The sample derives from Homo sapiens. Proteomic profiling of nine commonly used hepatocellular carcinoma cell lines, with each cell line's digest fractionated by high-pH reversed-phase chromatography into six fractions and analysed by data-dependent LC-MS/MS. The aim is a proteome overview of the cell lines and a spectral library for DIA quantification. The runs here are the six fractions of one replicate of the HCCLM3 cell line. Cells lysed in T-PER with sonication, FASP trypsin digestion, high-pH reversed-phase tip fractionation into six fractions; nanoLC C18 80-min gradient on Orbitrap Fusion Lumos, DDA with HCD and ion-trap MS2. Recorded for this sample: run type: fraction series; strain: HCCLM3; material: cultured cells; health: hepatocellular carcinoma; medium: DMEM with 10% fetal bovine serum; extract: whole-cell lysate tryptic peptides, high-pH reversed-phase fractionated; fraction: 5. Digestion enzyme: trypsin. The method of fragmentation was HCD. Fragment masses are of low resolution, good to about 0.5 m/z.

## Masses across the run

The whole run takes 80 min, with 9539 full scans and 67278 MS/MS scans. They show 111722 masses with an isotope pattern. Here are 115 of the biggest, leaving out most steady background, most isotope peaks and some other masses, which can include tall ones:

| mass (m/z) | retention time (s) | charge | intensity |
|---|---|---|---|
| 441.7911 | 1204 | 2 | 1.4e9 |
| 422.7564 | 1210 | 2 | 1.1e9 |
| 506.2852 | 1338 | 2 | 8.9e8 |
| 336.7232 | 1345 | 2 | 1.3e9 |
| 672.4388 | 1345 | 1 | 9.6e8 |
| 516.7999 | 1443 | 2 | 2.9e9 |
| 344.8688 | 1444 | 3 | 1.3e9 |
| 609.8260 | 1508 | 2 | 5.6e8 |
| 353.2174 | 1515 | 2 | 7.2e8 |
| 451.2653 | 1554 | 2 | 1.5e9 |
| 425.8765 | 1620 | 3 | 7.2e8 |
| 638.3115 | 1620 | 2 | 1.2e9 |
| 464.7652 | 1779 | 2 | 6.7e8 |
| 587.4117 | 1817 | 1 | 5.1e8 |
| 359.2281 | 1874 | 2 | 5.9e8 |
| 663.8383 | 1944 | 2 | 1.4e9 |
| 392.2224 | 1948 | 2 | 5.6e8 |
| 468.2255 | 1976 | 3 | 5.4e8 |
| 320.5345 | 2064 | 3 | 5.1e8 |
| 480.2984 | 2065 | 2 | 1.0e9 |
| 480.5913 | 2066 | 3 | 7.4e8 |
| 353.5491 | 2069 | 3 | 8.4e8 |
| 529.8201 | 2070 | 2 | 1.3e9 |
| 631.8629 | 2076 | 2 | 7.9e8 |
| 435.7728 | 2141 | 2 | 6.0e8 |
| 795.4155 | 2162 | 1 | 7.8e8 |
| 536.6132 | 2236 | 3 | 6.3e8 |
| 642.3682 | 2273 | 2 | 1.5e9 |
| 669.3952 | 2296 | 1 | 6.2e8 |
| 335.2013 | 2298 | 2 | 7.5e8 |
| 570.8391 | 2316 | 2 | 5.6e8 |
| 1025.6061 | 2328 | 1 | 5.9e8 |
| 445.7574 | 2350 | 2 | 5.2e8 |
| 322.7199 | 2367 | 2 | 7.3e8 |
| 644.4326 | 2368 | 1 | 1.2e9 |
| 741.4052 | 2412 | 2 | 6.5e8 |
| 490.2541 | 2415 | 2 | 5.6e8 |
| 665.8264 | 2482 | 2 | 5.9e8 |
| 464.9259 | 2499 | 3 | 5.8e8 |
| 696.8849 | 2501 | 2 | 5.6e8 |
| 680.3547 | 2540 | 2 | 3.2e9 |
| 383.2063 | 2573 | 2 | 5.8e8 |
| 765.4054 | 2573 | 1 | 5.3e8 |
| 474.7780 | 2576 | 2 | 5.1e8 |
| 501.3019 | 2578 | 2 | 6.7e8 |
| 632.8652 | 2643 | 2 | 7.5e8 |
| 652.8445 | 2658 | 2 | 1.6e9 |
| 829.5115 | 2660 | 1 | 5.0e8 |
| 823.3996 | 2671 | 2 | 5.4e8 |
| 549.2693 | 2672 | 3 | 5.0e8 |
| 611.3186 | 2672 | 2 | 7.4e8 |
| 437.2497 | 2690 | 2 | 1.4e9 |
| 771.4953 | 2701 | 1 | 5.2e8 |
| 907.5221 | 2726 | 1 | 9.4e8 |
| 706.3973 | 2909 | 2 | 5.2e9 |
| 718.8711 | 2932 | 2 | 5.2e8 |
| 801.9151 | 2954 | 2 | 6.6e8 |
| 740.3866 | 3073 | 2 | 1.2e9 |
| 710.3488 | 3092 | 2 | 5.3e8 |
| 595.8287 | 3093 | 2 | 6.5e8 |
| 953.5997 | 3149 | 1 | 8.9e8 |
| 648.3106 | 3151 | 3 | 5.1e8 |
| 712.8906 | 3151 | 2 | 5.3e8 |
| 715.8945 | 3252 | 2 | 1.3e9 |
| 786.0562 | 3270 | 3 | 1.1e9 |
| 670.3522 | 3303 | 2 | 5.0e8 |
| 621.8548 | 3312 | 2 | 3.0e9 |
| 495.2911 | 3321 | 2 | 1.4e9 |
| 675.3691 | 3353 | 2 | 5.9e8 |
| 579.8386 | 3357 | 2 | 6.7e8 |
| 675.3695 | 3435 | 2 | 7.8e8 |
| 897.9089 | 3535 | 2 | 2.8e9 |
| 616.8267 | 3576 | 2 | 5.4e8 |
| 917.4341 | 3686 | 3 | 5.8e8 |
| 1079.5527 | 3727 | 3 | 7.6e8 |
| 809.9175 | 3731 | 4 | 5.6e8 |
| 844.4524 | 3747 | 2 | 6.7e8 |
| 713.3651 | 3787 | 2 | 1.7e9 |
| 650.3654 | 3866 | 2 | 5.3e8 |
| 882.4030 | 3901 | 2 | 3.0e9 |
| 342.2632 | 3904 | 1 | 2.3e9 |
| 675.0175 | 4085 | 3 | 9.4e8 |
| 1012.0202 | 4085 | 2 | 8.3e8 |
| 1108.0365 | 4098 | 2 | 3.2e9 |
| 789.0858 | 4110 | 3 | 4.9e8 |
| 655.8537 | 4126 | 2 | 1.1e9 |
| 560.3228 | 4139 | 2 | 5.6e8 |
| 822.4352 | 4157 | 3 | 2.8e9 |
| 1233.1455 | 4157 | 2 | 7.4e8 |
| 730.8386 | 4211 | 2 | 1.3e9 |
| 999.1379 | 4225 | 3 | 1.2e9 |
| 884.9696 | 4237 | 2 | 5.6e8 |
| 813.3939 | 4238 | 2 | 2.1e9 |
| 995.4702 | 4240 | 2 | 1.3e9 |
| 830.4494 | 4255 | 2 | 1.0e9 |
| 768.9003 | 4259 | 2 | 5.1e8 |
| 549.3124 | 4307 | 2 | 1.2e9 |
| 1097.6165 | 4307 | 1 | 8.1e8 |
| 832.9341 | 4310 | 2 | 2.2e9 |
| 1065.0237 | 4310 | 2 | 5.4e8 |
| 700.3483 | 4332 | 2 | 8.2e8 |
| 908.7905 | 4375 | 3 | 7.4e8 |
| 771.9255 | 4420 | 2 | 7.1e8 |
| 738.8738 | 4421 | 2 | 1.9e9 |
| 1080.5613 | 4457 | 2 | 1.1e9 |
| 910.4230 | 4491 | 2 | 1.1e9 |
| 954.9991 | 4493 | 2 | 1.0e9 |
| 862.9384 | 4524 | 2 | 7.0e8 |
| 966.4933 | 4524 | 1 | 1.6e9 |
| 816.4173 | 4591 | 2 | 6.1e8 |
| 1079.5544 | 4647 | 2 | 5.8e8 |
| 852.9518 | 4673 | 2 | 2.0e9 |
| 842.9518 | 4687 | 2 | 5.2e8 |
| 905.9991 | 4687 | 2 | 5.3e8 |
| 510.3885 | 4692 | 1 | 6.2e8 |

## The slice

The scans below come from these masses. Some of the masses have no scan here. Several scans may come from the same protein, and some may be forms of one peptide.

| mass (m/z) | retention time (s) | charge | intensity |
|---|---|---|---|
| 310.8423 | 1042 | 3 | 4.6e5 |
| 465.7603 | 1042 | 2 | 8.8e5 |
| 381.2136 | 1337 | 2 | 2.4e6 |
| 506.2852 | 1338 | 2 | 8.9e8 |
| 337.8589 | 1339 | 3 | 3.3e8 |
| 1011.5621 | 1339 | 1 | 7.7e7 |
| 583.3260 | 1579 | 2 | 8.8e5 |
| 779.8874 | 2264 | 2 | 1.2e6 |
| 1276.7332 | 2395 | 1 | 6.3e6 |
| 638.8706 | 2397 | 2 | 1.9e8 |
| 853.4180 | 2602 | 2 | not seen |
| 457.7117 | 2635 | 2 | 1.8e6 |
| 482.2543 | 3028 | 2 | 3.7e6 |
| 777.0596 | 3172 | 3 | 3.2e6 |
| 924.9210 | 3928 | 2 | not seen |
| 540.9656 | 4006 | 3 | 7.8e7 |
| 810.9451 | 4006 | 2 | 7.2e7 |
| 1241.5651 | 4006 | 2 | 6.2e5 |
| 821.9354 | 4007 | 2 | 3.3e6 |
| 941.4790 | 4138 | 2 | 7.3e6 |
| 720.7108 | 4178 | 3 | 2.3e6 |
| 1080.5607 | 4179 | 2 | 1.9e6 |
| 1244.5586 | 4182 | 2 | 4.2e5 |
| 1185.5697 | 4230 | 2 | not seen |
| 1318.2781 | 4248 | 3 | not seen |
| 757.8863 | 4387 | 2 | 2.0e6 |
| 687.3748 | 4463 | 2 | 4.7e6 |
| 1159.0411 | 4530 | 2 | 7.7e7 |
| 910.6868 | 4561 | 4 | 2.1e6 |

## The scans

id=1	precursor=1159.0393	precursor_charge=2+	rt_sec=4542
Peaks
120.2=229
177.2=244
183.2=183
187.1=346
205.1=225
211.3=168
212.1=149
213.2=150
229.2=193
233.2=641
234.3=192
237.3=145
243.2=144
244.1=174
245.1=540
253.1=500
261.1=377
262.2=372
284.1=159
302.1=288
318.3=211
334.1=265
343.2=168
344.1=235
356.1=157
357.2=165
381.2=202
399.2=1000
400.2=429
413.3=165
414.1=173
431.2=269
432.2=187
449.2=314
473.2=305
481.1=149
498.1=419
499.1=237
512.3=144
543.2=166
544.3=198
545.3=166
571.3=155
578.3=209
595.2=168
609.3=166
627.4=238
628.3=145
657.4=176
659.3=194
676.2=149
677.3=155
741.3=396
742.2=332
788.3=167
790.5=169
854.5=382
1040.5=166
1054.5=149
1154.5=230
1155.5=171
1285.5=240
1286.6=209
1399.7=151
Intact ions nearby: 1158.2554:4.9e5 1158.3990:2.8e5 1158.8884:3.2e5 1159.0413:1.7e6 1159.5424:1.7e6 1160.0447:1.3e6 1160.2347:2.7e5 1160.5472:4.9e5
Suggested sequence: IFGEDEVELMNWLNEVHDK
ID confidence: near certain
Other contenders: -
Identified fragments: a2 at 233.2, y2-H2O or b2-NH3 at 244.1, y2-NH3 at 245.1, b2 at 261.1, b3 at 318.3, y3-H2O at 381.2, y3 at 399.2, y4-NH3 at 481.1, y4 at 498.1, y5-H2O at 609.3, y5 at 627.4, y6 at 741.3, y7 at 854.5, y8 at 1040.5, y9 at 1154.5, y9 iso1 at 1155.5, y10 at 1285.5, y10 iso1 at 1286.6

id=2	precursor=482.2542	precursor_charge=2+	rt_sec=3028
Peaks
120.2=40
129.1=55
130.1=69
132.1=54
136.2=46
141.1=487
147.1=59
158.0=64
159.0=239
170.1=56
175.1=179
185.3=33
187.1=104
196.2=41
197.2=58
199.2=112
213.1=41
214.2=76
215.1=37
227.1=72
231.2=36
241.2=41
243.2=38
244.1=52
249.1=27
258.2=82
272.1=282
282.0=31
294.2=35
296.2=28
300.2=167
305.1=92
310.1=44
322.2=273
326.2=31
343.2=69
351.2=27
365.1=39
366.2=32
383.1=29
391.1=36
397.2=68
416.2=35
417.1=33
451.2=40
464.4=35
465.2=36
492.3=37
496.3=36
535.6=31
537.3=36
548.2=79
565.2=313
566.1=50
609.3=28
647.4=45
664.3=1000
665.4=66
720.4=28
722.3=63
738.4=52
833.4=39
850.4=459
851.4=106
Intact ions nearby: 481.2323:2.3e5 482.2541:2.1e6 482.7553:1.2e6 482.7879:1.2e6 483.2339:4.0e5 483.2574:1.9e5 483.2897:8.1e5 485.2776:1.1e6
Suggested sequence: IWVNEFR
ID confidence: near certain
Other contenders: -
Identified fragments: F immonium at 120.2, y1-NH3 at 158.0, W immonium at 159.0, y1 at 175.1, a2 at 272.1, b2 at 300.2, y2-NH3 at 305.1, y2 at 322.2, y3 at 451.2, b4-NH3 at 496.3, y4-NH3 at 548.2, y4 at 565.2, y4 iso1 at 566.1, y5-NH3 at 647.4, y5 at 664.3, y5 iso1 at 665.4, y6-NH3 at 833.4, y6 at 850.4, y6 iso1 at 851.4

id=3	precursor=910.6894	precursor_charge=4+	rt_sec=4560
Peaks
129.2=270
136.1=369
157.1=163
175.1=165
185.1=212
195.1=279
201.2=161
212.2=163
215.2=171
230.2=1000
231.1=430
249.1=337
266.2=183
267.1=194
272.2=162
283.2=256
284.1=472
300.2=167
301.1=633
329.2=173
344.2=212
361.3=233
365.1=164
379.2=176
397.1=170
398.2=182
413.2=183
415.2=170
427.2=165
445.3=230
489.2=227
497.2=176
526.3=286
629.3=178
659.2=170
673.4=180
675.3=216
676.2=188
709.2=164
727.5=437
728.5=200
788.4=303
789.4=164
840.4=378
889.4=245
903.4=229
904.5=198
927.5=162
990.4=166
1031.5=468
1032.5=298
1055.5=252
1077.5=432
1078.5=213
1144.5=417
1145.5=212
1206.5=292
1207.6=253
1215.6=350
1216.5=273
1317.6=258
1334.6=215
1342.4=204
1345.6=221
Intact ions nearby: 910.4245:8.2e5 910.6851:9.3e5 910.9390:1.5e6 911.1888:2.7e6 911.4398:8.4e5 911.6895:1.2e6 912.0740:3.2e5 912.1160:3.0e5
Suggested sequence: TQALTEVDVPGKDVTELSQYMQESTSEFLEHK
ID confidence: very likely
Other contenders: -
Identified fragments: Y immonium at 136.1, b2 at 230.2, y2-NH3 at 267.1, b3-H2O at 283.2, y2 at 284.1, b3 at 301.1, b4-NH3 at 397.1, y3 at 413.2, y7++ at 445.3, b5-H2O at 497.2, y4 at 526.3, y5 at 673.4, b14++ at 727.5, b8-H2O at 840.4, y7 at 889.4, y8 at 990.4, y9 at 1077.5, y9 iso1 at 1078.5, b21-H2O++ at 1144.5, y10 at 1206.5, y10 iso1 at 1207.6, y11-NH3 at 1317.6, y11 at 1334.6, y23++ at 1342.4

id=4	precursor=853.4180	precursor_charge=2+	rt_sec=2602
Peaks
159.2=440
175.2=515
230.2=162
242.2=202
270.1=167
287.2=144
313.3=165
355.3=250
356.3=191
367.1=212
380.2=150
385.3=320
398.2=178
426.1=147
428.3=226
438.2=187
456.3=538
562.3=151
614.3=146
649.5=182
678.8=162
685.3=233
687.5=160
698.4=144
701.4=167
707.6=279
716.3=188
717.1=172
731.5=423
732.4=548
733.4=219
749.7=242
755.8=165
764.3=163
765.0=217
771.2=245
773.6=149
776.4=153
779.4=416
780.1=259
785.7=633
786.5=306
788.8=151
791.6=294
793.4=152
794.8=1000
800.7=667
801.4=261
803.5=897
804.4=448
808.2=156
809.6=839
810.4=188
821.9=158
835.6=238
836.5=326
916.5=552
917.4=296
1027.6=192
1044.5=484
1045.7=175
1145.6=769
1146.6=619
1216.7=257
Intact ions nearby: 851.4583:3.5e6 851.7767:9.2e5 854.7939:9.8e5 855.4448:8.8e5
Suggested sequence: no reliable match

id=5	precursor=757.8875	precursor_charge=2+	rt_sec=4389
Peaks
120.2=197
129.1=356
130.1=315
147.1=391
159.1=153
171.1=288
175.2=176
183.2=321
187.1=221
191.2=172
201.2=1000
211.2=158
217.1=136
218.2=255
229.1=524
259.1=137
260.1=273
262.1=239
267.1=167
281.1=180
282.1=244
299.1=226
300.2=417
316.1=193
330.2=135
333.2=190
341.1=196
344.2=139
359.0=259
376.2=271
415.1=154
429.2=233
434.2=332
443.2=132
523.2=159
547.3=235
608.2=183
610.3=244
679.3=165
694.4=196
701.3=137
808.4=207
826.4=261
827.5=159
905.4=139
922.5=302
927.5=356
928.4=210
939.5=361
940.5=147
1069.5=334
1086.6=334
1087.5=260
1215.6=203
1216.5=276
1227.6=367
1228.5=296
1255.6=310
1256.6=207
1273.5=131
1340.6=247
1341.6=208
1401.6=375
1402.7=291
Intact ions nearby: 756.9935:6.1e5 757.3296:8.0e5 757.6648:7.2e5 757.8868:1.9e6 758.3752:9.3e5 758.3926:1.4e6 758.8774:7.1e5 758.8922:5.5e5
Suggested sequence: IGEEFLTDLSQLK + a sodium ion in place of a proton (+21.982 Da) (site open)
ID confidence: very likely
Other contenders: -
Identified fragments: y1-H2O at 129.1, y1 at 147.1, b2 at 171.1, y2 at 260.1, b3-H2O at 282.1, b3 at 300.2, b4 at 429.2, y12++ at 701.3, y7-H2O at 808.4, y7 at 826.4, y7 iso1 at 827.5, y8-NH3 at 922.5, b8 at 927.5, b8 iso1 at 928.4, y8 at 939.5, y8 iso1 at 940.5, y9-NH3 at 1069.5, y9 at 1086.6, y9 iso1 at 1087.5, y10 at 1215.6, b11 at 1255.6, b11 iso1 at 1256.6, y12 at 1401.6, y12 iso1 at 1402.7

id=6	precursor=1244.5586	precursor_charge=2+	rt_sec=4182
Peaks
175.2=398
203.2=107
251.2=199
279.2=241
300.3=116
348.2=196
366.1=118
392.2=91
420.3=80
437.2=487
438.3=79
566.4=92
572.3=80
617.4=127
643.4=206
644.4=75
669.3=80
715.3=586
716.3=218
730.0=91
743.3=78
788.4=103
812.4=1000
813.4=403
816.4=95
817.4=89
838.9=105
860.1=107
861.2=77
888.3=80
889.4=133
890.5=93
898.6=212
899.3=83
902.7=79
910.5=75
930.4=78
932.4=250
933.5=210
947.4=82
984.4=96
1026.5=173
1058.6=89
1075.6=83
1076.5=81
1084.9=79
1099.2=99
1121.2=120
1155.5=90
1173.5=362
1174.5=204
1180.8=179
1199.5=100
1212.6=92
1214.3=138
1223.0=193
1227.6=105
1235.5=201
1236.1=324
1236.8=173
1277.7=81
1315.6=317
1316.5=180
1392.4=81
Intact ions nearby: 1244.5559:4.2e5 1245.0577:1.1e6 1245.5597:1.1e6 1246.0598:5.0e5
Suggested sequence: FMSVLDTNKDC(+57.02)EVDFVEYVR and a sodium ion in place of a proton (+21.982 Da), position not fixed by the fragments
ID confidence: very likely
Other contenders: -
Identified fragments: y1 at 175.2, a2 at 251.2, b2 at 279.2, b3-H2O at 348.2, b3 at 366.1, y3-NH3 at 420.3, y3 at 437.2, y3 iso1 at 438.3, y4 at 566.4, b6 at 715.3, b6 iso1 at 716.3, a7 at 788.4, y6 at 812.4, y6 iso1 at 813.4, b7 at 816.4, b14++ at 838.9, y7-NH3 at 910.5, b8 at 930.4, y8 at 1026.5, b9 at 1058.6, y9 at 1155.5, b10 at 1173.5, b10 iso1 at 1174.5, p-H2O++ at 1235.5, y10 at 1315.6

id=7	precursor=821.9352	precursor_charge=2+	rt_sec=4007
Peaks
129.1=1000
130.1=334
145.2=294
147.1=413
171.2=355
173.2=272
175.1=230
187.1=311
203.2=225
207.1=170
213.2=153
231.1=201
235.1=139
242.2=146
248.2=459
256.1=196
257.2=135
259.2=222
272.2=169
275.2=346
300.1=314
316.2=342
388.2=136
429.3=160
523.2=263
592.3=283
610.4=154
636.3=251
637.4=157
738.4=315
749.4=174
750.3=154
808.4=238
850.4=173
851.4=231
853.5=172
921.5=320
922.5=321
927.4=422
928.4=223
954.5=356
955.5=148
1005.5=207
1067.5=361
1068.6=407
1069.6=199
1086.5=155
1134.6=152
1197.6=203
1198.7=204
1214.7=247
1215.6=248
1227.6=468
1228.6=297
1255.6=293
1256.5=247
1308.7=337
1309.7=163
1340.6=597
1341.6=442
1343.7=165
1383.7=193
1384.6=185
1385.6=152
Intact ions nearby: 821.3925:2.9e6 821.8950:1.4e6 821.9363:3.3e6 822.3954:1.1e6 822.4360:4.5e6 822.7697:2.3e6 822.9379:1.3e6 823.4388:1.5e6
Against scan 5, the neutral mass is about 128.10 Da heavier. Recurring here: scan 5's b2, b3, b4, b8, b11 and y1. Moved by the same mass: that scan's y2 to 388.2 (y3 here), y7 to 954.5 (y8 here), y8 to 1067.5 (y9 here), y9 to 1214.7 (y10 here), y10 to 1343.7 (y11 here).
Suggested sequence: IGEEFLTDLSQLKK with a sodium ion in place of a proton (+21.982 Da) (unlocalised)
ID confidence: very likely
Other contenders: -
Identified fragments: y1-H2O at 129.1, y1 at 147.1, b2 at 171.2, a3 at 272.2, y2 at 275.2, b3 at 300.1, y3 at 388.2, b4 at 429.3, y7 at 853.5, b8 at 927.4, b8 iso1 at 928.4, y8 at 954.5, y8 iso1 at 955.5, y9 at 1067.5, y10-NH3 at 1197.6, y10 at 1214.7, b11 at 1255.6, b11 iso1 at 1256.5, y11 at 1343.7

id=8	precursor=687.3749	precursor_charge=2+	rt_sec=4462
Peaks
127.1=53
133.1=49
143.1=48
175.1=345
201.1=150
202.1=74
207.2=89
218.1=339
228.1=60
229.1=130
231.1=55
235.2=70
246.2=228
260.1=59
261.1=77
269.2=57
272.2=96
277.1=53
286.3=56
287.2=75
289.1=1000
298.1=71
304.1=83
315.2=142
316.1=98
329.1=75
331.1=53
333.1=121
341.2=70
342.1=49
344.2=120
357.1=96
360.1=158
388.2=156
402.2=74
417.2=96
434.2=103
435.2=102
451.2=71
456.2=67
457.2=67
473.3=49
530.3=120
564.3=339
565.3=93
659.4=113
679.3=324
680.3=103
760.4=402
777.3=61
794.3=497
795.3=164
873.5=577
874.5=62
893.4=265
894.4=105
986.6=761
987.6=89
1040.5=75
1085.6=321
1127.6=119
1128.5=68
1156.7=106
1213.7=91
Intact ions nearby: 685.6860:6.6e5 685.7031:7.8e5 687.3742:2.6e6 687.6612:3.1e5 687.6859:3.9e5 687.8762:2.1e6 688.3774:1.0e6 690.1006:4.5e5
Suggested sequence: C(+57.02)GAVLLTELLER
ID confidence: near certain
Other contenders: -
Identified fragments: a1 at 133.1, y1 at 175.1, b2-NH3 at 201.1, b2 at 218.1, a3 at 261.1, y2-NH3 at 287.2, b3 at 289.1, y2 at 304.1, a4 at 360.1, b4 at 388.2, y3 at 417.2, a5 at 473.3, y4 at 530.3, y5 at 659.4, p-NH3++ at 679.3, y6 at 760.4, y7 at 873.5, y7 iso1 at 874.5, y8 at 986.6, y8 iso1 at 987.6, y9 at 1085.6, y10 at 1156.7, y11 at 1213.7

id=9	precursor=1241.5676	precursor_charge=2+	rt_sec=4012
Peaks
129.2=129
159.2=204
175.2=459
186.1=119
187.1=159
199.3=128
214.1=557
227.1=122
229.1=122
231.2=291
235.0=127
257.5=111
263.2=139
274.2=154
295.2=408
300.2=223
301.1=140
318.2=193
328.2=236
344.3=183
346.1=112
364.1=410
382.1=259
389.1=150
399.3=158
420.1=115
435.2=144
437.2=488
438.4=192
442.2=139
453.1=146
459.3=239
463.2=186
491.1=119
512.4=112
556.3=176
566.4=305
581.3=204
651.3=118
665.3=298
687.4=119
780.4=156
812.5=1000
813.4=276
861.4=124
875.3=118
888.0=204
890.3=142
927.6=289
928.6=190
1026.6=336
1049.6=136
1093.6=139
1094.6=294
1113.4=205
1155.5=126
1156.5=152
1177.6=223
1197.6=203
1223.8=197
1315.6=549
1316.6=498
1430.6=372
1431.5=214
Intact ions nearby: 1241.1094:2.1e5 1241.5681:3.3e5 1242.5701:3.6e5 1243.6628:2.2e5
Relative to scan 6, this peptide measures about 5.98 Da lighter. Shared peaks include that scan's y1, y3, y4, y6, y8, y9 and y10.
Suggested sequence: FM(+15.99)SVLDTNKDC(+57.02)EVDFVEYVR
ID confidence: near certain
Other contenders: -
Identified fragments: y1 at 175.2, y2 at 274.2, b2 at 295.2, b3-H2O at 364.1, b3 at 382.1, y3 at 437.2, y3 iso1 at 438.4, a4 at 453.1, b4-H2O at 463.2, y4 at 566.4, y5 at 665.3, y6 at 812.5, y6 iso1 at 813.4, y7 at 927.6, y7 iso1 at 928.6, y8 at 1026.6, y18++ at 1094.6, y9 at 1155.5, y10 at 1315.6, y10 iso1 at 1316.6, y11 at 1430.6, y11 iso1 at 1431.5

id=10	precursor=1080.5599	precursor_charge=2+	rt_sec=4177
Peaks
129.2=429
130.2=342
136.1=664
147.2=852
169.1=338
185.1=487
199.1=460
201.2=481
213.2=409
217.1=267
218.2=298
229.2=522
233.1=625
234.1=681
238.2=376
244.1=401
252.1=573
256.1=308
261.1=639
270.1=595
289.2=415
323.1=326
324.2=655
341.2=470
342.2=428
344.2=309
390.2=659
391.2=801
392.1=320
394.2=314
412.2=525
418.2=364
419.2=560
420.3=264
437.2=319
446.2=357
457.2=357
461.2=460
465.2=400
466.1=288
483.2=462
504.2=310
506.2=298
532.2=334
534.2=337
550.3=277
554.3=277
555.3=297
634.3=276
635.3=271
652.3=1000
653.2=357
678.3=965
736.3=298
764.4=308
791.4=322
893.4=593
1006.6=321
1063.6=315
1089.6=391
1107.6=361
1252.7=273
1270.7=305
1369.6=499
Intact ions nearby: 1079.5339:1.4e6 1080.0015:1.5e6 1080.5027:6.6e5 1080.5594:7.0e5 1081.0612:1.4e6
Suggested sequence: LVEDIGHELTYVLPYEAAK
ID confidence: near certain
Other contenders: -
Identified fragments: Y immonium at 136.1, y1 at 147.2, a2 at 185.1, b2 at 213.2, y2 at 218.2, y3 at 289.2, b3-H2O at 324.2, y4 at 418.2, b4 at 457.2, b10++ at 554.3, y11++ at 634.3, y6 at 678.3, a7 at 736.3, b7 at 764.4, y7 at 791.4, b8 at 893.4, b9 at 1006.6, b10-H2O at 1089.6, b10 at 1107.6, b11-H2O at 1252.7, b11 at 1270.7, b12 at 1369.6

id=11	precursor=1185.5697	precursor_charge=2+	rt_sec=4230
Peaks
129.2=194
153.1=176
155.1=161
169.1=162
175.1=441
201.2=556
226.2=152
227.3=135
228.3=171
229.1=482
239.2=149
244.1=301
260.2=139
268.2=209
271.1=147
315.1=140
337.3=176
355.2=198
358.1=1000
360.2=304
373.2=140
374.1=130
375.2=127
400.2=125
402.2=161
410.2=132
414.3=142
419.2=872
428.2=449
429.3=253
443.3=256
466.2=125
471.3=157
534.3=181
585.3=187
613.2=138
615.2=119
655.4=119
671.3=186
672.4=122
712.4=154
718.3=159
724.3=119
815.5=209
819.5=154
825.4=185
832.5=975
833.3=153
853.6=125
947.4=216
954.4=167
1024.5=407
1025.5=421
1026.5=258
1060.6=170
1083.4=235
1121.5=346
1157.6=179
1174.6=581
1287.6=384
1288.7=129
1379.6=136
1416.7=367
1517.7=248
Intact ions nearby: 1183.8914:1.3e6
Suggested sequence: PMEISGTHTEINLDNAIDMIR
ID confidence: near certain
Other contenders: -
Identified fragments: y1 at 175.1, a2 at 201.2, b2 at 229.1, y2-NH3 at 271.1, b3 at 358.1, y3-NH3 at 402.2, y3 at 419.2, b4 at 471.3, y4 at 534.3, b6 at 615.2, b13++ at 712.4, y6 at 718.3, a8 at 825.4, y7 at 832.5, y7 iso1 at 833.3, y8 at 947.4, b9 at 954.4, y9 at 1060.6, b10 at 1083.4, y10 at 1174.6, y11 at 1287.6, y11 iso1 at 1288.7, y12 at 1416.7, y13 at 1517.7

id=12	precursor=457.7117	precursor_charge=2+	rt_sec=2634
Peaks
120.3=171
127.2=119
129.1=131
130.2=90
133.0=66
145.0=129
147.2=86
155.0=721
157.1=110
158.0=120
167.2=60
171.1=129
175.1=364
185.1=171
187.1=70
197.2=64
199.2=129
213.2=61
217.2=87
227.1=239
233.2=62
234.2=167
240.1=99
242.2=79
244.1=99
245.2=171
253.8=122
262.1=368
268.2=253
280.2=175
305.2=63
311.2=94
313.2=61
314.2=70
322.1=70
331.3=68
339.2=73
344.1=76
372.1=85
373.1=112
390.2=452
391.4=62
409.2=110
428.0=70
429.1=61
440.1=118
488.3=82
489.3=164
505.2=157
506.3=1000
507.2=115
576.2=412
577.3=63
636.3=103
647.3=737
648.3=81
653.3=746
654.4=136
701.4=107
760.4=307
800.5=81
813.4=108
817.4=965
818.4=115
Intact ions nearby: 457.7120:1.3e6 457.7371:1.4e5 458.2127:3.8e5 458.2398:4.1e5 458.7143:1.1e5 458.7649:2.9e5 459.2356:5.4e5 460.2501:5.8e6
Suggested sequence: TC(+57.02)FPSFR
ID confidence: near certain
Other contenders: -
Identified fragments: y1-H2O at 157.1, y1 at 175.1, a2 at 234.2, b2-H2O at 244.1, y4++ at 253.8, b2 at 262.1, y2-NH3 at 305.2, y2 at 322.1, b3 or y3 at 409.2, y4-H2O or b4-H2O at 488.3, y4-NH3 at 489.3, y4 at 506.3, y4 iso1 at 507.2, y5-NH3 at 636.3, y5 at 653.3, y5 iso1 at 654.4, y6 at 813.4

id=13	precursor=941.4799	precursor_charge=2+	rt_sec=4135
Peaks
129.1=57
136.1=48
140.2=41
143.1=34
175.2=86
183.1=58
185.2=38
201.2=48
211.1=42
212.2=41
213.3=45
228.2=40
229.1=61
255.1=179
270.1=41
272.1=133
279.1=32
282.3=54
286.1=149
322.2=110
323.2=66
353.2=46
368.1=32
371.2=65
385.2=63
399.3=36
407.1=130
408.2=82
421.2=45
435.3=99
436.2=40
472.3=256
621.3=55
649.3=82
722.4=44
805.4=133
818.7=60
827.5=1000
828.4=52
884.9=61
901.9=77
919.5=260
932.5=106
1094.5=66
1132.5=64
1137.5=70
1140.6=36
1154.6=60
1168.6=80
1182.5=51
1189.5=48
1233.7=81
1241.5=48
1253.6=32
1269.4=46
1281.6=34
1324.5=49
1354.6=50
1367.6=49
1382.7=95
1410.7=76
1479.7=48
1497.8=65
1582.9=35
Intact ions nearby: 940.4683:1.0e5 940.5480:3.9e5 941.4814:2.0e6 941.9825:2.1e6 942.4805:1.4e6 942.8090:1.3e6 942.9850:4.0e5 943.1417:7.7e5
Suggested sequence: LDGLVETPTGYIESLPR + a sodium ion in place of a proton (+21.982 Da) (site open)
ID confidence: very likely
Other contenders: -
Identified fragments: Y immonium at 136.1, y1 at 175.2, a2 at 201.2, b2-H2O at 211.1, b2 at 229.1, y2-NH3 at 255.1, y2 at 272.1, b3 at 286.1, a4 at 371.2, y3 at 385.2, b4 at 399.3, y4 at 472.3, a6 at 621.3, b6 at 649.3, a7 at 722.4, y15++ at 827.5, y16++ at 884.9, p-H2O++ at 932.5, y10 at 1132.5, a11 at 1140.6, b11 at 1168.6, y11 at 1233.7, b12 at 1281.6, y12-NH3 at 1367.6, a13 at 1382.7, b13 at 1410.7, b14-H2O at 1479.7, b14 at 1497.8, a15 at 1582.9

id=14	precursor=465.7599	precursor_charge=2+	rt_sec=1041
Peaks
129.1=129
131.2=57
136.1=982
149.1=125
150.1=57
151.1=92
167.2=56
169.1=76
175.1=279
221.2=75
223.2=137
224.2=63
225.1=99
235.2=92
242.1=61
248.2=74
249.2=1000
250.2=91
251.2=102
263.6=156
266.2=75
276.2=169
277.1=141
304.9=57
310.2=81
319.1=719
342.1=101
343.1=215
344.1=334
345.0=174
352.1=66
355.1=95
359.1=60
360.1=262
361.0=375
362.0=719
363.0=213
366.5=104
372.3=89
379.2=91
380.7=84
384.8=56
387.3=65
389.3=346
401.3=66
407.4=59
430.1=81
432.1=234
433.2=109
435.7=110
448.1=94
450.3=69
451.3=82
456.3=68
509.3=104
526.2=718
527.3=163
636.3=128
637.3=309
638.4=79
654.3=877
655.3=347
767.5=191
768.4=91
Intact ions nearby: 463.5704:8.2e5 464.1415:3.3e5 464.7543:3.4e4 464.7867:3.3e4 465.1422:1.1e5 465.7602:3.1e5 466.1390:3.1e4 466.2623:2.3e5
Suggested sequence: YIQHLTR
ID confidence: near certain
Other contenders: -
Identified fragments: y1 at 175.1, a2 at 249.2, y2 at 276.2, b2 at 277.1, b3-H2O at 387.3, y3 at 389.3, y4-NH3 at 509.3, y4 at 526.2, y4 iso1 at 527.3, y5-H2O at 636.3, b5-H2O or y5-NH3 at 637.3, y5 at 654.3, y6 at 767.5, y6 iso1 at 768.4

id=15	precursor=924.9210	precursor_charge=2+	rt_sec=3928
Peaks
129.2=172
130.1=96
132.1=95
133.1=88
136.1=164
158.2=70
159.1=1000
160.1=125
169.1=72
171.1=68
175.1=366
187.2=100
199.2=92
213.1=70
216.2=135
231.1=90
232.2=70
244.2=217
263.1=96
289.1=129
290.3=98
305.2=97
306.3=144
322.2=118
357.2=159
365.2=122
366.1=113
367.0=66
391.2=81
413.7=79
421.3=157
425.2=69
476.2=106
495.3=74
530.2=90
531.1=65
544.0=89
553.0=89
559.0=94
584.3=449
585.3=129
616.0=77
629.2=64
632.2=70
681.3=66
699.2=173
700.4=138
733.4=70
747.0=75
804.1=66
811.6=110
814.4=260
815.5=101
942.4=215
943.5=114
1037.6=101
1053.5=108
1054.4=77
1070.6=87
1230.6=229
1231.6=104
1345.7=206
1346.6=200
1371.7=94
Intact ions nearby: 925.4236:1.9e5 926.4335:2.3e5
Suggested sequence: LGWFDC(+57.02)QKDDYVFR
ID confidence: near certain
Other contenders: -
Identified fragments: Y immonium at 136.1, W immonium at 159.1, b2 at 171.1, y1 at 175.1, y2-NH3 at 305.2, y2 at 322.2, b3 at 357.2, y3 at 421.3, a4 at 476.2, y4 at 584.3, y4 iso1 at 585.3, y9++ at 616.0, y5-H2O at 681.3, y11++ at 747.0, y6 at 814.4, y6 iso1 at 815.5, y7 at 942.4, y7 iso1 at 943.5, y8-NH3 at 1053.5, y8-NH3 iso1 at 1054.4, y8 at 1070.6, y9 at 1230.6, y9 iso1 at 1231.6, y10 at 1345.7, y10 iso1 at 1346.6

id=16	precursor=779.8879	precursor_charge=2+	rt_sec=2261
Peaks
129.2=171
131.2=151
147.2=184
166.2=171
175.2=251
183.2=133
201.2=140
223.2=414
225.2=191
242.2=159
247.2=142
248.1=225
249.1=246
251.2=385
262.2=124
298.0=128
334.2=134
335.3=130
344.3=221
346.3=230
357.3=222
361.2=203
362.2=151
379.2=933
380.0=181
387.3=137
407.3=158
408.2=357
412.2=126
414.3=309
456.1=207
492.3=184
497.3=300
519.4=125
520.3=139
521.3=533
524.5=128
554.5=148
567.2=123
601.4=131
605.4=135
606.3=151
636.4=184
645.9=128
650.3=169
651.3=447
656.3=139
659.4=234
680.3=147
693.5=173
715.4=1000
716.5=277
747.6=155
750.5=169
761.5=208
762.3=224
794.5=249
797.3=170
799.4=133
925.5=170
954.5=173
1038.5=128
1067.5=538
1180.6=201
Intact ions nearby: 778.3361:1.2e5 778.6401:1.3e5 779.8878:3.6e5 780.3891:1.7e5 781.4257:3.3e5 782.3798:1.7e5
Suggested sequence: IQHILC(+57.02)TGN(+0.98)LC(+57.02)TK
ID confidence: near certain
Other contenders: -
Identified fragments: y1-H2O at 129.2, y1 at 147.2, b2 at 242.2, y2 at 248.1, b3-H2O at 361.2, b3 at 379.2, b3 iso1 at 380.0, y3 at 408.2, b4 at 492.3, y4 at 521.3, b5 at 605.4, y5 at 636.4, y11++ at 659.4, y7 at 794.5, y8 at 954.5, b9 at 1038.5, y9 at 1067.5, y10 at 1180.6

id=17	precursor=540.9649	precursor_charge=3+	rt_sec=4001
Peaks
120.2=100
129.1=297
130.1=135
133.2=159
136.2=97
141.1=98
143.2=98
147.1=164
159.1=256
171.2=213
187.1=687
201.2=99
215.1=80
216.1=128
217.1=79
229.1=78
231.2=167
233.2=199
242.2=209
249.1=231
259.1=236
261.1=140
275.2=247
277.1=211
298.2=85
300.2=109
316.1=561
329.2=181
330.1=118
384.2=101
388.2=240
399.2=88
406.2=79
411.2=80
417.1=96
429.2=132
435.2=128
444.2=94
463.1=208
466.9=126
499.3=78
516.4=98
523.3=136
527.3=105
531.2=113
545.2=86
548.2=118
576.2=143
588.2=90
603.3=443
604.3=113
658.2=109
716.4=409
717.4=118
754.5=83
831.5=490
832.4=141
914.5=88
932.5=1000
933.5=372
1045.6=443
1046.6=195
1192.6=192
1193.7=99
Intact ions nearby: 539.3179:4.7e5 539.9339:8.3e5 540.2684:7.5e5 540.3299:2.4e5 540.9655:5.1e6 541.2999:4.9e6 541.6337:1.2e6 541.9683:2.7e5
Compared with scan 7, this peptide measures about 21.98 Da lighter. Recurring here: scan 7's b2, b3, b4, y1, y2 and y3. Moved by the same mass: that scan's y7 to 831.5, y8 to 932.5, y9 to 1045.6, y10 to 1192.6.
Suggested sequence: IGEEFLTDLSQLKK
ID confidence: near certain
Other contenders: -
Identified fragments: F immonium at 120.2, y1-H2O at 129.1, a2 at 143.2, y1 at 147.1, b2 at 171.2, b4++ at 215.1, y2 at 275.2, b3 at 300.2, y3 at 388.2, b4-H2O at 411.2, b4 at 429.2, b8-H2O++ at 444.2, y8++ at 466.9, y4-NH3 at 499.3, y4 at 516.4, y9++ at 523.3, a5 at 548.2, b5 at 576.2, y5 at 603.3, y5 iso1 at 604.3, y6 at 716.4, y6 iso1 at 717.4, y13++ at 754.5, y7 at 831.5, y7 iso1 at 832.4, y8-H2O at 914.5, y8 at 932.5, y8 iso1 at 933.5, y9 at 1045.6, y9 iso1 at 1046.6, y10 at 1192.6, y10 iso1 at 1193.7

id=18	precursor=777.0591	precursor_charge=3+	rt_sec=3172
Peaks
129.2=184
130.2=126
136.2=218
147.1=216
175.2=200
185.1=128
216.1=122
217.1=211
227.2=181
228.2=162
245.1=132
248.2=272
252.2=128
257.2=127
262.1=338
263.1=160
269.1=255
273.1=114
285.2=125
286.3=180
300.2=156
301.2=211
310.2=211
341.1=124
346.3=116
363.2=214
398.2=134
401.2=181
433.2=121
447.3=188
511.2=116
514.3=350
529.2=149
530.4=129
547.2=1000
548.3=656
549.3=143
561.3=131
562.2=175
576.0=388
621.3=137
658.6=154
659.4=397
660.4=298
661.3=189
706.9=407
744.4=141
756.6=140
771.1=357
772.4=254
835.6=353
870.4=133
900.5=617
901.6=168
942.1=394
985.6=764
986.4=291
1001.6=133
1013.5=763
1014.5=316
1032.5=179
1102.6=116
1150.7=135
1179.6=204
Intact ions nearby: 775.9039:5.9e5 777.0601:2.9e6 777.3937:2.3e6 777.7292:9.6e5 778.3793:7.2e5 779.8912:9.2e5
Suggested sequence: ERPYIIAGLHFDQEVNHYK
ID confidence: near certain
Other contenders: -
Identified fragments: Y immonium at 136.2, y1 at 147.1, b2-NH3 at 269.1, b2 at 286.3, y2 at 310.2, y3 at 447.3, b4-NH3 at 529.2, y4 at 561.3, b10++ at 576.0, b5 at 659.4, y5 at 660.4, b12++ at 706.9, b6 or y6-NH3 at 772.4, b14++ at 835.6, b8 at 900.5, b8 iso1 at 901.6, b16++ at 942.1, b17-H2O++ at 1001.6, b9 at 1013.5, b9 iso1 at 1014.5, y8 at 1032.5, b10 at 1150.7, y9 at 1179.6

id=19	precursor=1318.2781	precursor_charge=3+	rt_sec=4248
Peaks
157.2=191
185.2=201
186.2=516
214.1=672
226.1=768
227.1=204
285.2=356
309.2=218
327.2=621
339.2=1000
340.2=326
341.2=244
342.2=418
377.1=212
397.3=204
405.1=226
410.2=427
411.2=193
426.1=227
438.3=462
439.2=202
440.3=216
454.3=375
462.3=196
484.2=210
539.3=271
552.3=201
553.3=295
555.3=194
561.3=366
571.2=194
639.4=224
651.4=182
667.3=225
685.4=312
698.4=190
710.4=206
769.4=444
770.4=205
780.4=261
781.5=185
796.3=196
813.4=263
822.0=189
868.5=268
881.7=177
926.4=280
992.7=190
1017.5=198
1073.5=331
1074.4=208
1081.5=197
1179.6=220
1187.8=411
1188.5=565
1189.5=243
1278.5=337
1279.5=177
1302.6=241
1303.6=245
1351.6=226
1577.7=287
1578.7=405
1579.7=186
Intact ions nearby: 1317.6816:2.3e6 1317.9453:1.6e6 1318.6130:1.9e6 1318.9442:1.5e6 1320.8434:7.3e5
Suggested sequence: VGQYLKDEDDDLVSPPNTEGNQWYDFLQNSSHLK via the M+1 peak
ID confidence: very likely
Other contenders: -
Identified fragments: b2 at 157.2, b3 at 285.2, y3 at 397.3, y4 at 484.2, y5-H2O at 553.3, b5 at 561.3, y5 at 571.2, y6-H2O at 667.3, y6 at 685.4, y12++ at 769.4, y7-NH3 at 796.3, y7 at 813.4, y8 at 926.4, y9 at 1073.5, y9 iso1 at 1074.4, y20++ at 1187.8, y10 at 1188.5, y10 iso1 at 1189.5, b11 at 1278.5, b11 iso1 at 1279.5, y11 at 1351.6, b14 at 1577.7

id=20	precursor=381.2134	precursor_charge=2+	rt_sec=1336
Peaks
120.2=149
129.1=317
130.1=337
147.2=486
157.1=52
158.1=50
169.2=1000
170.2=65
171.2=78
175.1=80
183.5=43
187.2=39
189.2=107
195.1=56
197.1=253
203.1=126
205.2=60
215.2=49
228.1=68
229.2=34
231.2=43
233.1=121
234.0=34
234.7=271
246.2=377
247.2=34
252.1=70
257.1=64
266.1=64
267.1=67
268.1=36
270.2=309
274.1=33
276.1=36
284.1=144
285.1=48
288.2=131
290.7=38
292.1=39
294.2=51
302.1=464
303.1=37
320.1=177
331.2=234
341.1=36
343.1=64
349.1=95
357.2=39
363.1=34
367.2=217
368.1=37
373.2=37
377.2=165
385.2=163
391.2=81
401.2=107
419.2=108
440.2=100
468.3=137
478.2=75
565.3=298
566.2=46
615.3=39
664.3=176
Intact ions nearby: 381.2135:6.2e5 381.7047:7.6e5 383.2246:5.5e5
Suggested sequence: PVSTMVK
ID confidence: near certain
Other contenders: -
Identified fragments: y1-H2O at 129.1, y1-NH3 at 130.1, y1 at 147.2, a2 at 169.2, b2 at 197.1, y2-H2O at 228.1, y2 at 246.2, b3-H2O at 266.1, b3 at 284.1, a4 at 357.2, b4-H2O at 367.2, b4-H2O iso1 at 368.1, y3 at 377.2, b4 at 385.2, y4 at 478.2, y5 at 565.3, y5 iso1 at 566.2, b6 at 615.3, y6 at 664.3

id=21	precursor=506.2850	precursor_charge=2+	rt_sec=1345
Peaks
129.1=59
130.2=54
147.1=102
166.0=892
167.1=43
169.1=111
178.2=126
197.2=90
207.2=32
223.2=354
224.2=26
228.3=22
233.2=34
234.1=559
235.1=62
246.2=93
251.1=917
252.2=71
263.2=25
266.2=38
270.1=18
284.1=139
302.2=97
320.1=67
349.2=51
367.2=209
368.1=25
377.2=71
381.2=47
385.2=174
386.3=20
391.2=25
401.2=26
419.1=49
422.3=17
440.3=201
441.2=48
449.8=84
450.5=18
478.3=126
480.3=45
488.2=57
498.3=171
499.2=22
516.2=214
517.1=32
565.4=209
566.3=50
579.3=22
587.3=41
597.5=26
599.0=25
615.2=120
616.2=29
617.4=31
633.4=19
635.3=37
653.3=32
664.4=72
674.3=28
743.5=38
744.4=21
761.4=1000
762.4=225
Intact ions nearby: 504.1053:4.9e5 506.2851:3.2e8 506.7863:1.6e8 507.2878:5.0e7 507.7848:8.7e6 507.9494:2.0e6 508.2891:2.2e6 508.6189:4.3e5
Against scan 20, this peptide measures about 250.14 Da heavier. The two peak together, so the shorter may have broken off the longer in the ion source. Shared peaks include scan 20's y1, y2, y3, y4, y5 and y6. Moved by the same mass: that scan's b4 to 635.3 (b6 here).
Suggested sequence: IHPVSTMVK
ID confidence: near certain
Other contenders: -
Identified fragments: y1-H2O at 129.1, y1 at 147.1, a2 at 223.2, y2-H2O at 228.3, b2-H2O at 233.2, y2 at 246.2, b2 at 251.1, a3 at 320.1, y3 at 377.2, y7++ at 381.2, y8++ at 449.8, y4 at 478.3, p-NH3++ at 498.3, b5-H2O at 516.2, b5-H2O iso1 at 517.1, y5 at 565.4, y5 iso1 at 566.3, b6-H2O at 617.4, b6 at 635.3, y6 at 664.4, y7-H2O at 743.5, y7 at 761.4, y7 iso1 at 762.4

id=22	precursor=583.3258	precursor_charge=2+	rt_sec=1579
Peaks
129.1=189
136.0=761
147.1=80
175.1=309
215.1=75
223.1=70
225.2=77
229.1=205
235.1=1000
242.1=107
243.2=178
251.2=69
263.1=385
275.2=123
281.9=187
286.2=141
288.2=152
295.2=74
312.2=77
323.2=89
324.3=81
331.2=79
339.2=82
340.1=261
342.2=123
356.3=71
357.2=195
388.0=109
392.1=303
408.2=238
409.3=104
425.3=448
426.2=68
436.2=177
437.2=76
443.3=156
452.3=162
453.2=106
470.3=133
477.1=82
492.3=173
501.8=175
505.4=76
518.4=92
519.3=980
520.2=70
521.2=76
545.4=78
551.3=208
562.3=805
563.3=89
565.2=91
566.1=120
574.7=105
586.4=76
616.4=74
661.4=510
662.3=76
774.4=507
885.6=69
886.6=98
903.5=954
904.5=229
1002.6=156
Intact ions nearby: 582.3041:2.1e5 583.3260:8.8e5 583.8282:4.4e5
Suggested sequence: YVELVHHIR
ID confidence: near certain
Other contenders: -
Identified fragments: y1 at 175.1, a2 at 235.1, b2 at 263.1, y4++ at 281.9, y2 at 288.2, y5++ at 331.2, y6++ at 388.0, b3 at 392.1, y3-NH3 at 408.2, y3 at 425.3, y3 iso1 at 426.2, y7++ at 452.3, y8++ at 501.8, b4 at 505.4, y4 at 562.3, y4 iso1 at 563.3, b5-H2O at 586.4, y5 at 661.4, y5 iso1 at 662.3, y6 at 774.4, y7-H2O at 885.6, y7 at 903.5, y7 iso1 at 904.5, y8 at 1002.6

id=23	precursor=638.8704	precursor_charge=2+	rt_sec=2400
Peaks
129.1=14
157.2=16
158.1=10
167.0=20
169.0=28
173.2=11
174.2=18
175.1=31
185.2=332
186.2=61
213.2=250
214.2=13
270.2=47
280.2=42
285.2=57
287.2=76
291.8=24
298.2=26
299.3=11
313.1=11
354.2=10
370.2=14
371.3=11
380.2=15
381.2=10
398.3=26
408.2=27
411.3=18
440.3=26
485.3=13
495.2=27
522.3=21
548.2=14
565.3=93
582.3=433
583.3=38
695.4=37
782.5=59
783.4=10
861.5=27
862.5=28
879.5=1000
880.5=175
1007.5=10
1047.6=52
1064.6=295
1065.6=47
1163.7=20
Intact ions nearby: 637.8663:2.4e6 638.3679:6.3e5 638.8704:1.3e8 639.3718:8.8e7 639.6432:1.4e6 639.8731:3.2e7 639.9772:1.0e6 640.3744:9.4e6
Suggested sequence: KLRLAIEDYR
ID confidence: very likely
Other contenders: -
Identified fragments: y1 at 175.1, b5++ at 291.8, b3 at 398.3, y7++ at 440.3, b5-NH3 or y4-NH3 at 565.3, y4 or b5 at 582.3, y7-H2O at 861.5, y7-NH3 at 862.5, y7 at 879.5, y7 iso1 at 880.5

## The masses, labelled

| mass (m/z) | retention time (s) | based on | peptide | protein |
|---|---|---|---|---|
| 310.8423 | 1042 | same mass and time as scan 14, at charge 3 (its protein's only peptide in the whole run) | YIQHLTR | EIF2AK1 (rests on one peptide) |
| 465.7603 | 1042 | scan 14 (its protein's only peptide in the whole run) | YIQHLTR | EIF2AK1 (rests on one peptide) |
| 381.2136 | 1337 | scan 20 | PVSTMVK | LDHB (or a close relative) |
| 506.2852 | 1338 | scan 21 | IHPVSTMVK | LDHB |
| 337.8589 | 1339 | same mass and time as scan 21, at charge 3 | IHPVSTMVK | LDHB |
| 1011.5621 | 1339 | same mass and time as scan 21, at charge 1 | IHPVSTMVK | LDHB |
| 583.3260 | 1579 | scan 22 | YVELVHHIR | CDK5RAP1 |
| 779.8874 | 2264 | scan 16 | IQHILC(+57.02)TGN(+0.98)LC(+57.02)TK | VPS29 |
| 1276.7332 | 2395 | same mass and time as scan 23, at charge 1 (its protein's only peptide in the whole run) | KLRLAIEDYR | KAZN (rests on one peptide) |
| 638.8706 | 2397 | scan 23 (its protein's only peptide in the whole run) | KLRLAIEDYR | KAZN (rests on one peptide) |
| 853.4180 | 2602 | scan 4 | no label | - |
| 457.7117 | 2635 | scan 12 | TC(+57.02)FPSFR | ANAPC4 |
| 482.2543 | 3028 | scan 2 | IWVNEFR | ABCA1 |
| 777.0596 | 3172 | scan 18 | ERPYIIAGLHFDQEVNHYK | PCYT2 |
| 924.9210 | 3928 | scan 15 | LGWFDC(+57.02)QKDDYVFR | XPO7 |
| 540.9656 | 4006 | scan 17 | IGEEFLTDLSQLKK | PYGB |
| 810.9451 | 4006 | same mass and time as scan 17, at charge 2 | IGEEFLTDLSQLKK | PYGB |
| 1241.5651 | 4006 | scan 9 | FM(+15.99)SVLDTNKDC(+57.02)EVDFVEYVR | S100A3 |
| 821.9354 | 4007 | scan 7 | IGEEFLTDLSQLKK with a sodium ion in place of a proton (+21.982 Da); the site is not settled | PYGB |
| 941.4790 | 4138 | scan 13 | LDGLVETPTGYIESLPR, carrying a sodium ion in place of a proton (+21.982 Da) at an undetermined site | NAP1L1 |
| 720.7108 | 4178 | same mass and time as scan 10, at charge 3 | LVEDIGHELTYVLPYEAAK | ABCA1 |
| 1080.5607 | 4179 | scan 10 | LVEDIGHELTYVLPYEAAK | ABCA1 |
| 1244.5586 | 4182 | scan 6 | FMSVLDTNKDC(+57.02)EVDFVEYVR and a sodium ion in place of a proton (+21.982 Da), position not fixed by the fragments | S100A3 |
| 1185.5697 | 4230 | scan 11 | PMEISGTHTEINLDNAIDMIR | NNT |
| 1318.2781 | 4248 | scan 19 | VGQYLKDEDDDLVSPPNTEGNQWYDFLQNSSHLK via the M+1 peak | ANAPC4 |
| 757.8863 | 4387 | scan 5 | IGEEFLTDLSQLK + a sodium ion in place of a proton (+21.982 Da) (site open) | PYGB |
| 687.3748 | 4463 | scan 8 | C(+57.02)GAVLLTELLER | SLC15A4 |
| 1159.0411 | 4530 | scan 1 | IFGEDEVELMNWLNEVHDK | DST |
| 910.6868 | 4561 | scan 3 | TQALTEVDVPGKDVTELSQYMQESTSEFLEHK | DST |

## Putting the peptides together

- Scans 1 and 3: 2 peptides of Dystonin (DST, Q03001). These scans cover residues 4286-4317 and 5614-5632 of its 7570 residues.
- Scans 2 and 10: 2 peptides of Phospholipid-transporting ATPase ABCA1 (ABCA1, O95477). These scans cover residues 1196-1214 and 1525-1531 of its 2261 residues.
- Scans 5, 7 and 17: 2 peptides of Glycogen phosphorylase, brain form (PYGB, P11216). These scans cover residues 508-521 of its 843 residues.
- Scans 12 and 19: 2 peptides of Anaphase-promoting complex subunit 4 (ANAPC4, Q9UJX5). These scans cover residues 6-12 and 475-508 of its 808 residues.
- Scans 20 and 21: 2 peptides of L-lactate dehydrogenase B chain (LDHB, P07195). These scans cover residues 271-279 of its 334 residues. 1 of the peptides could also come from a close relative.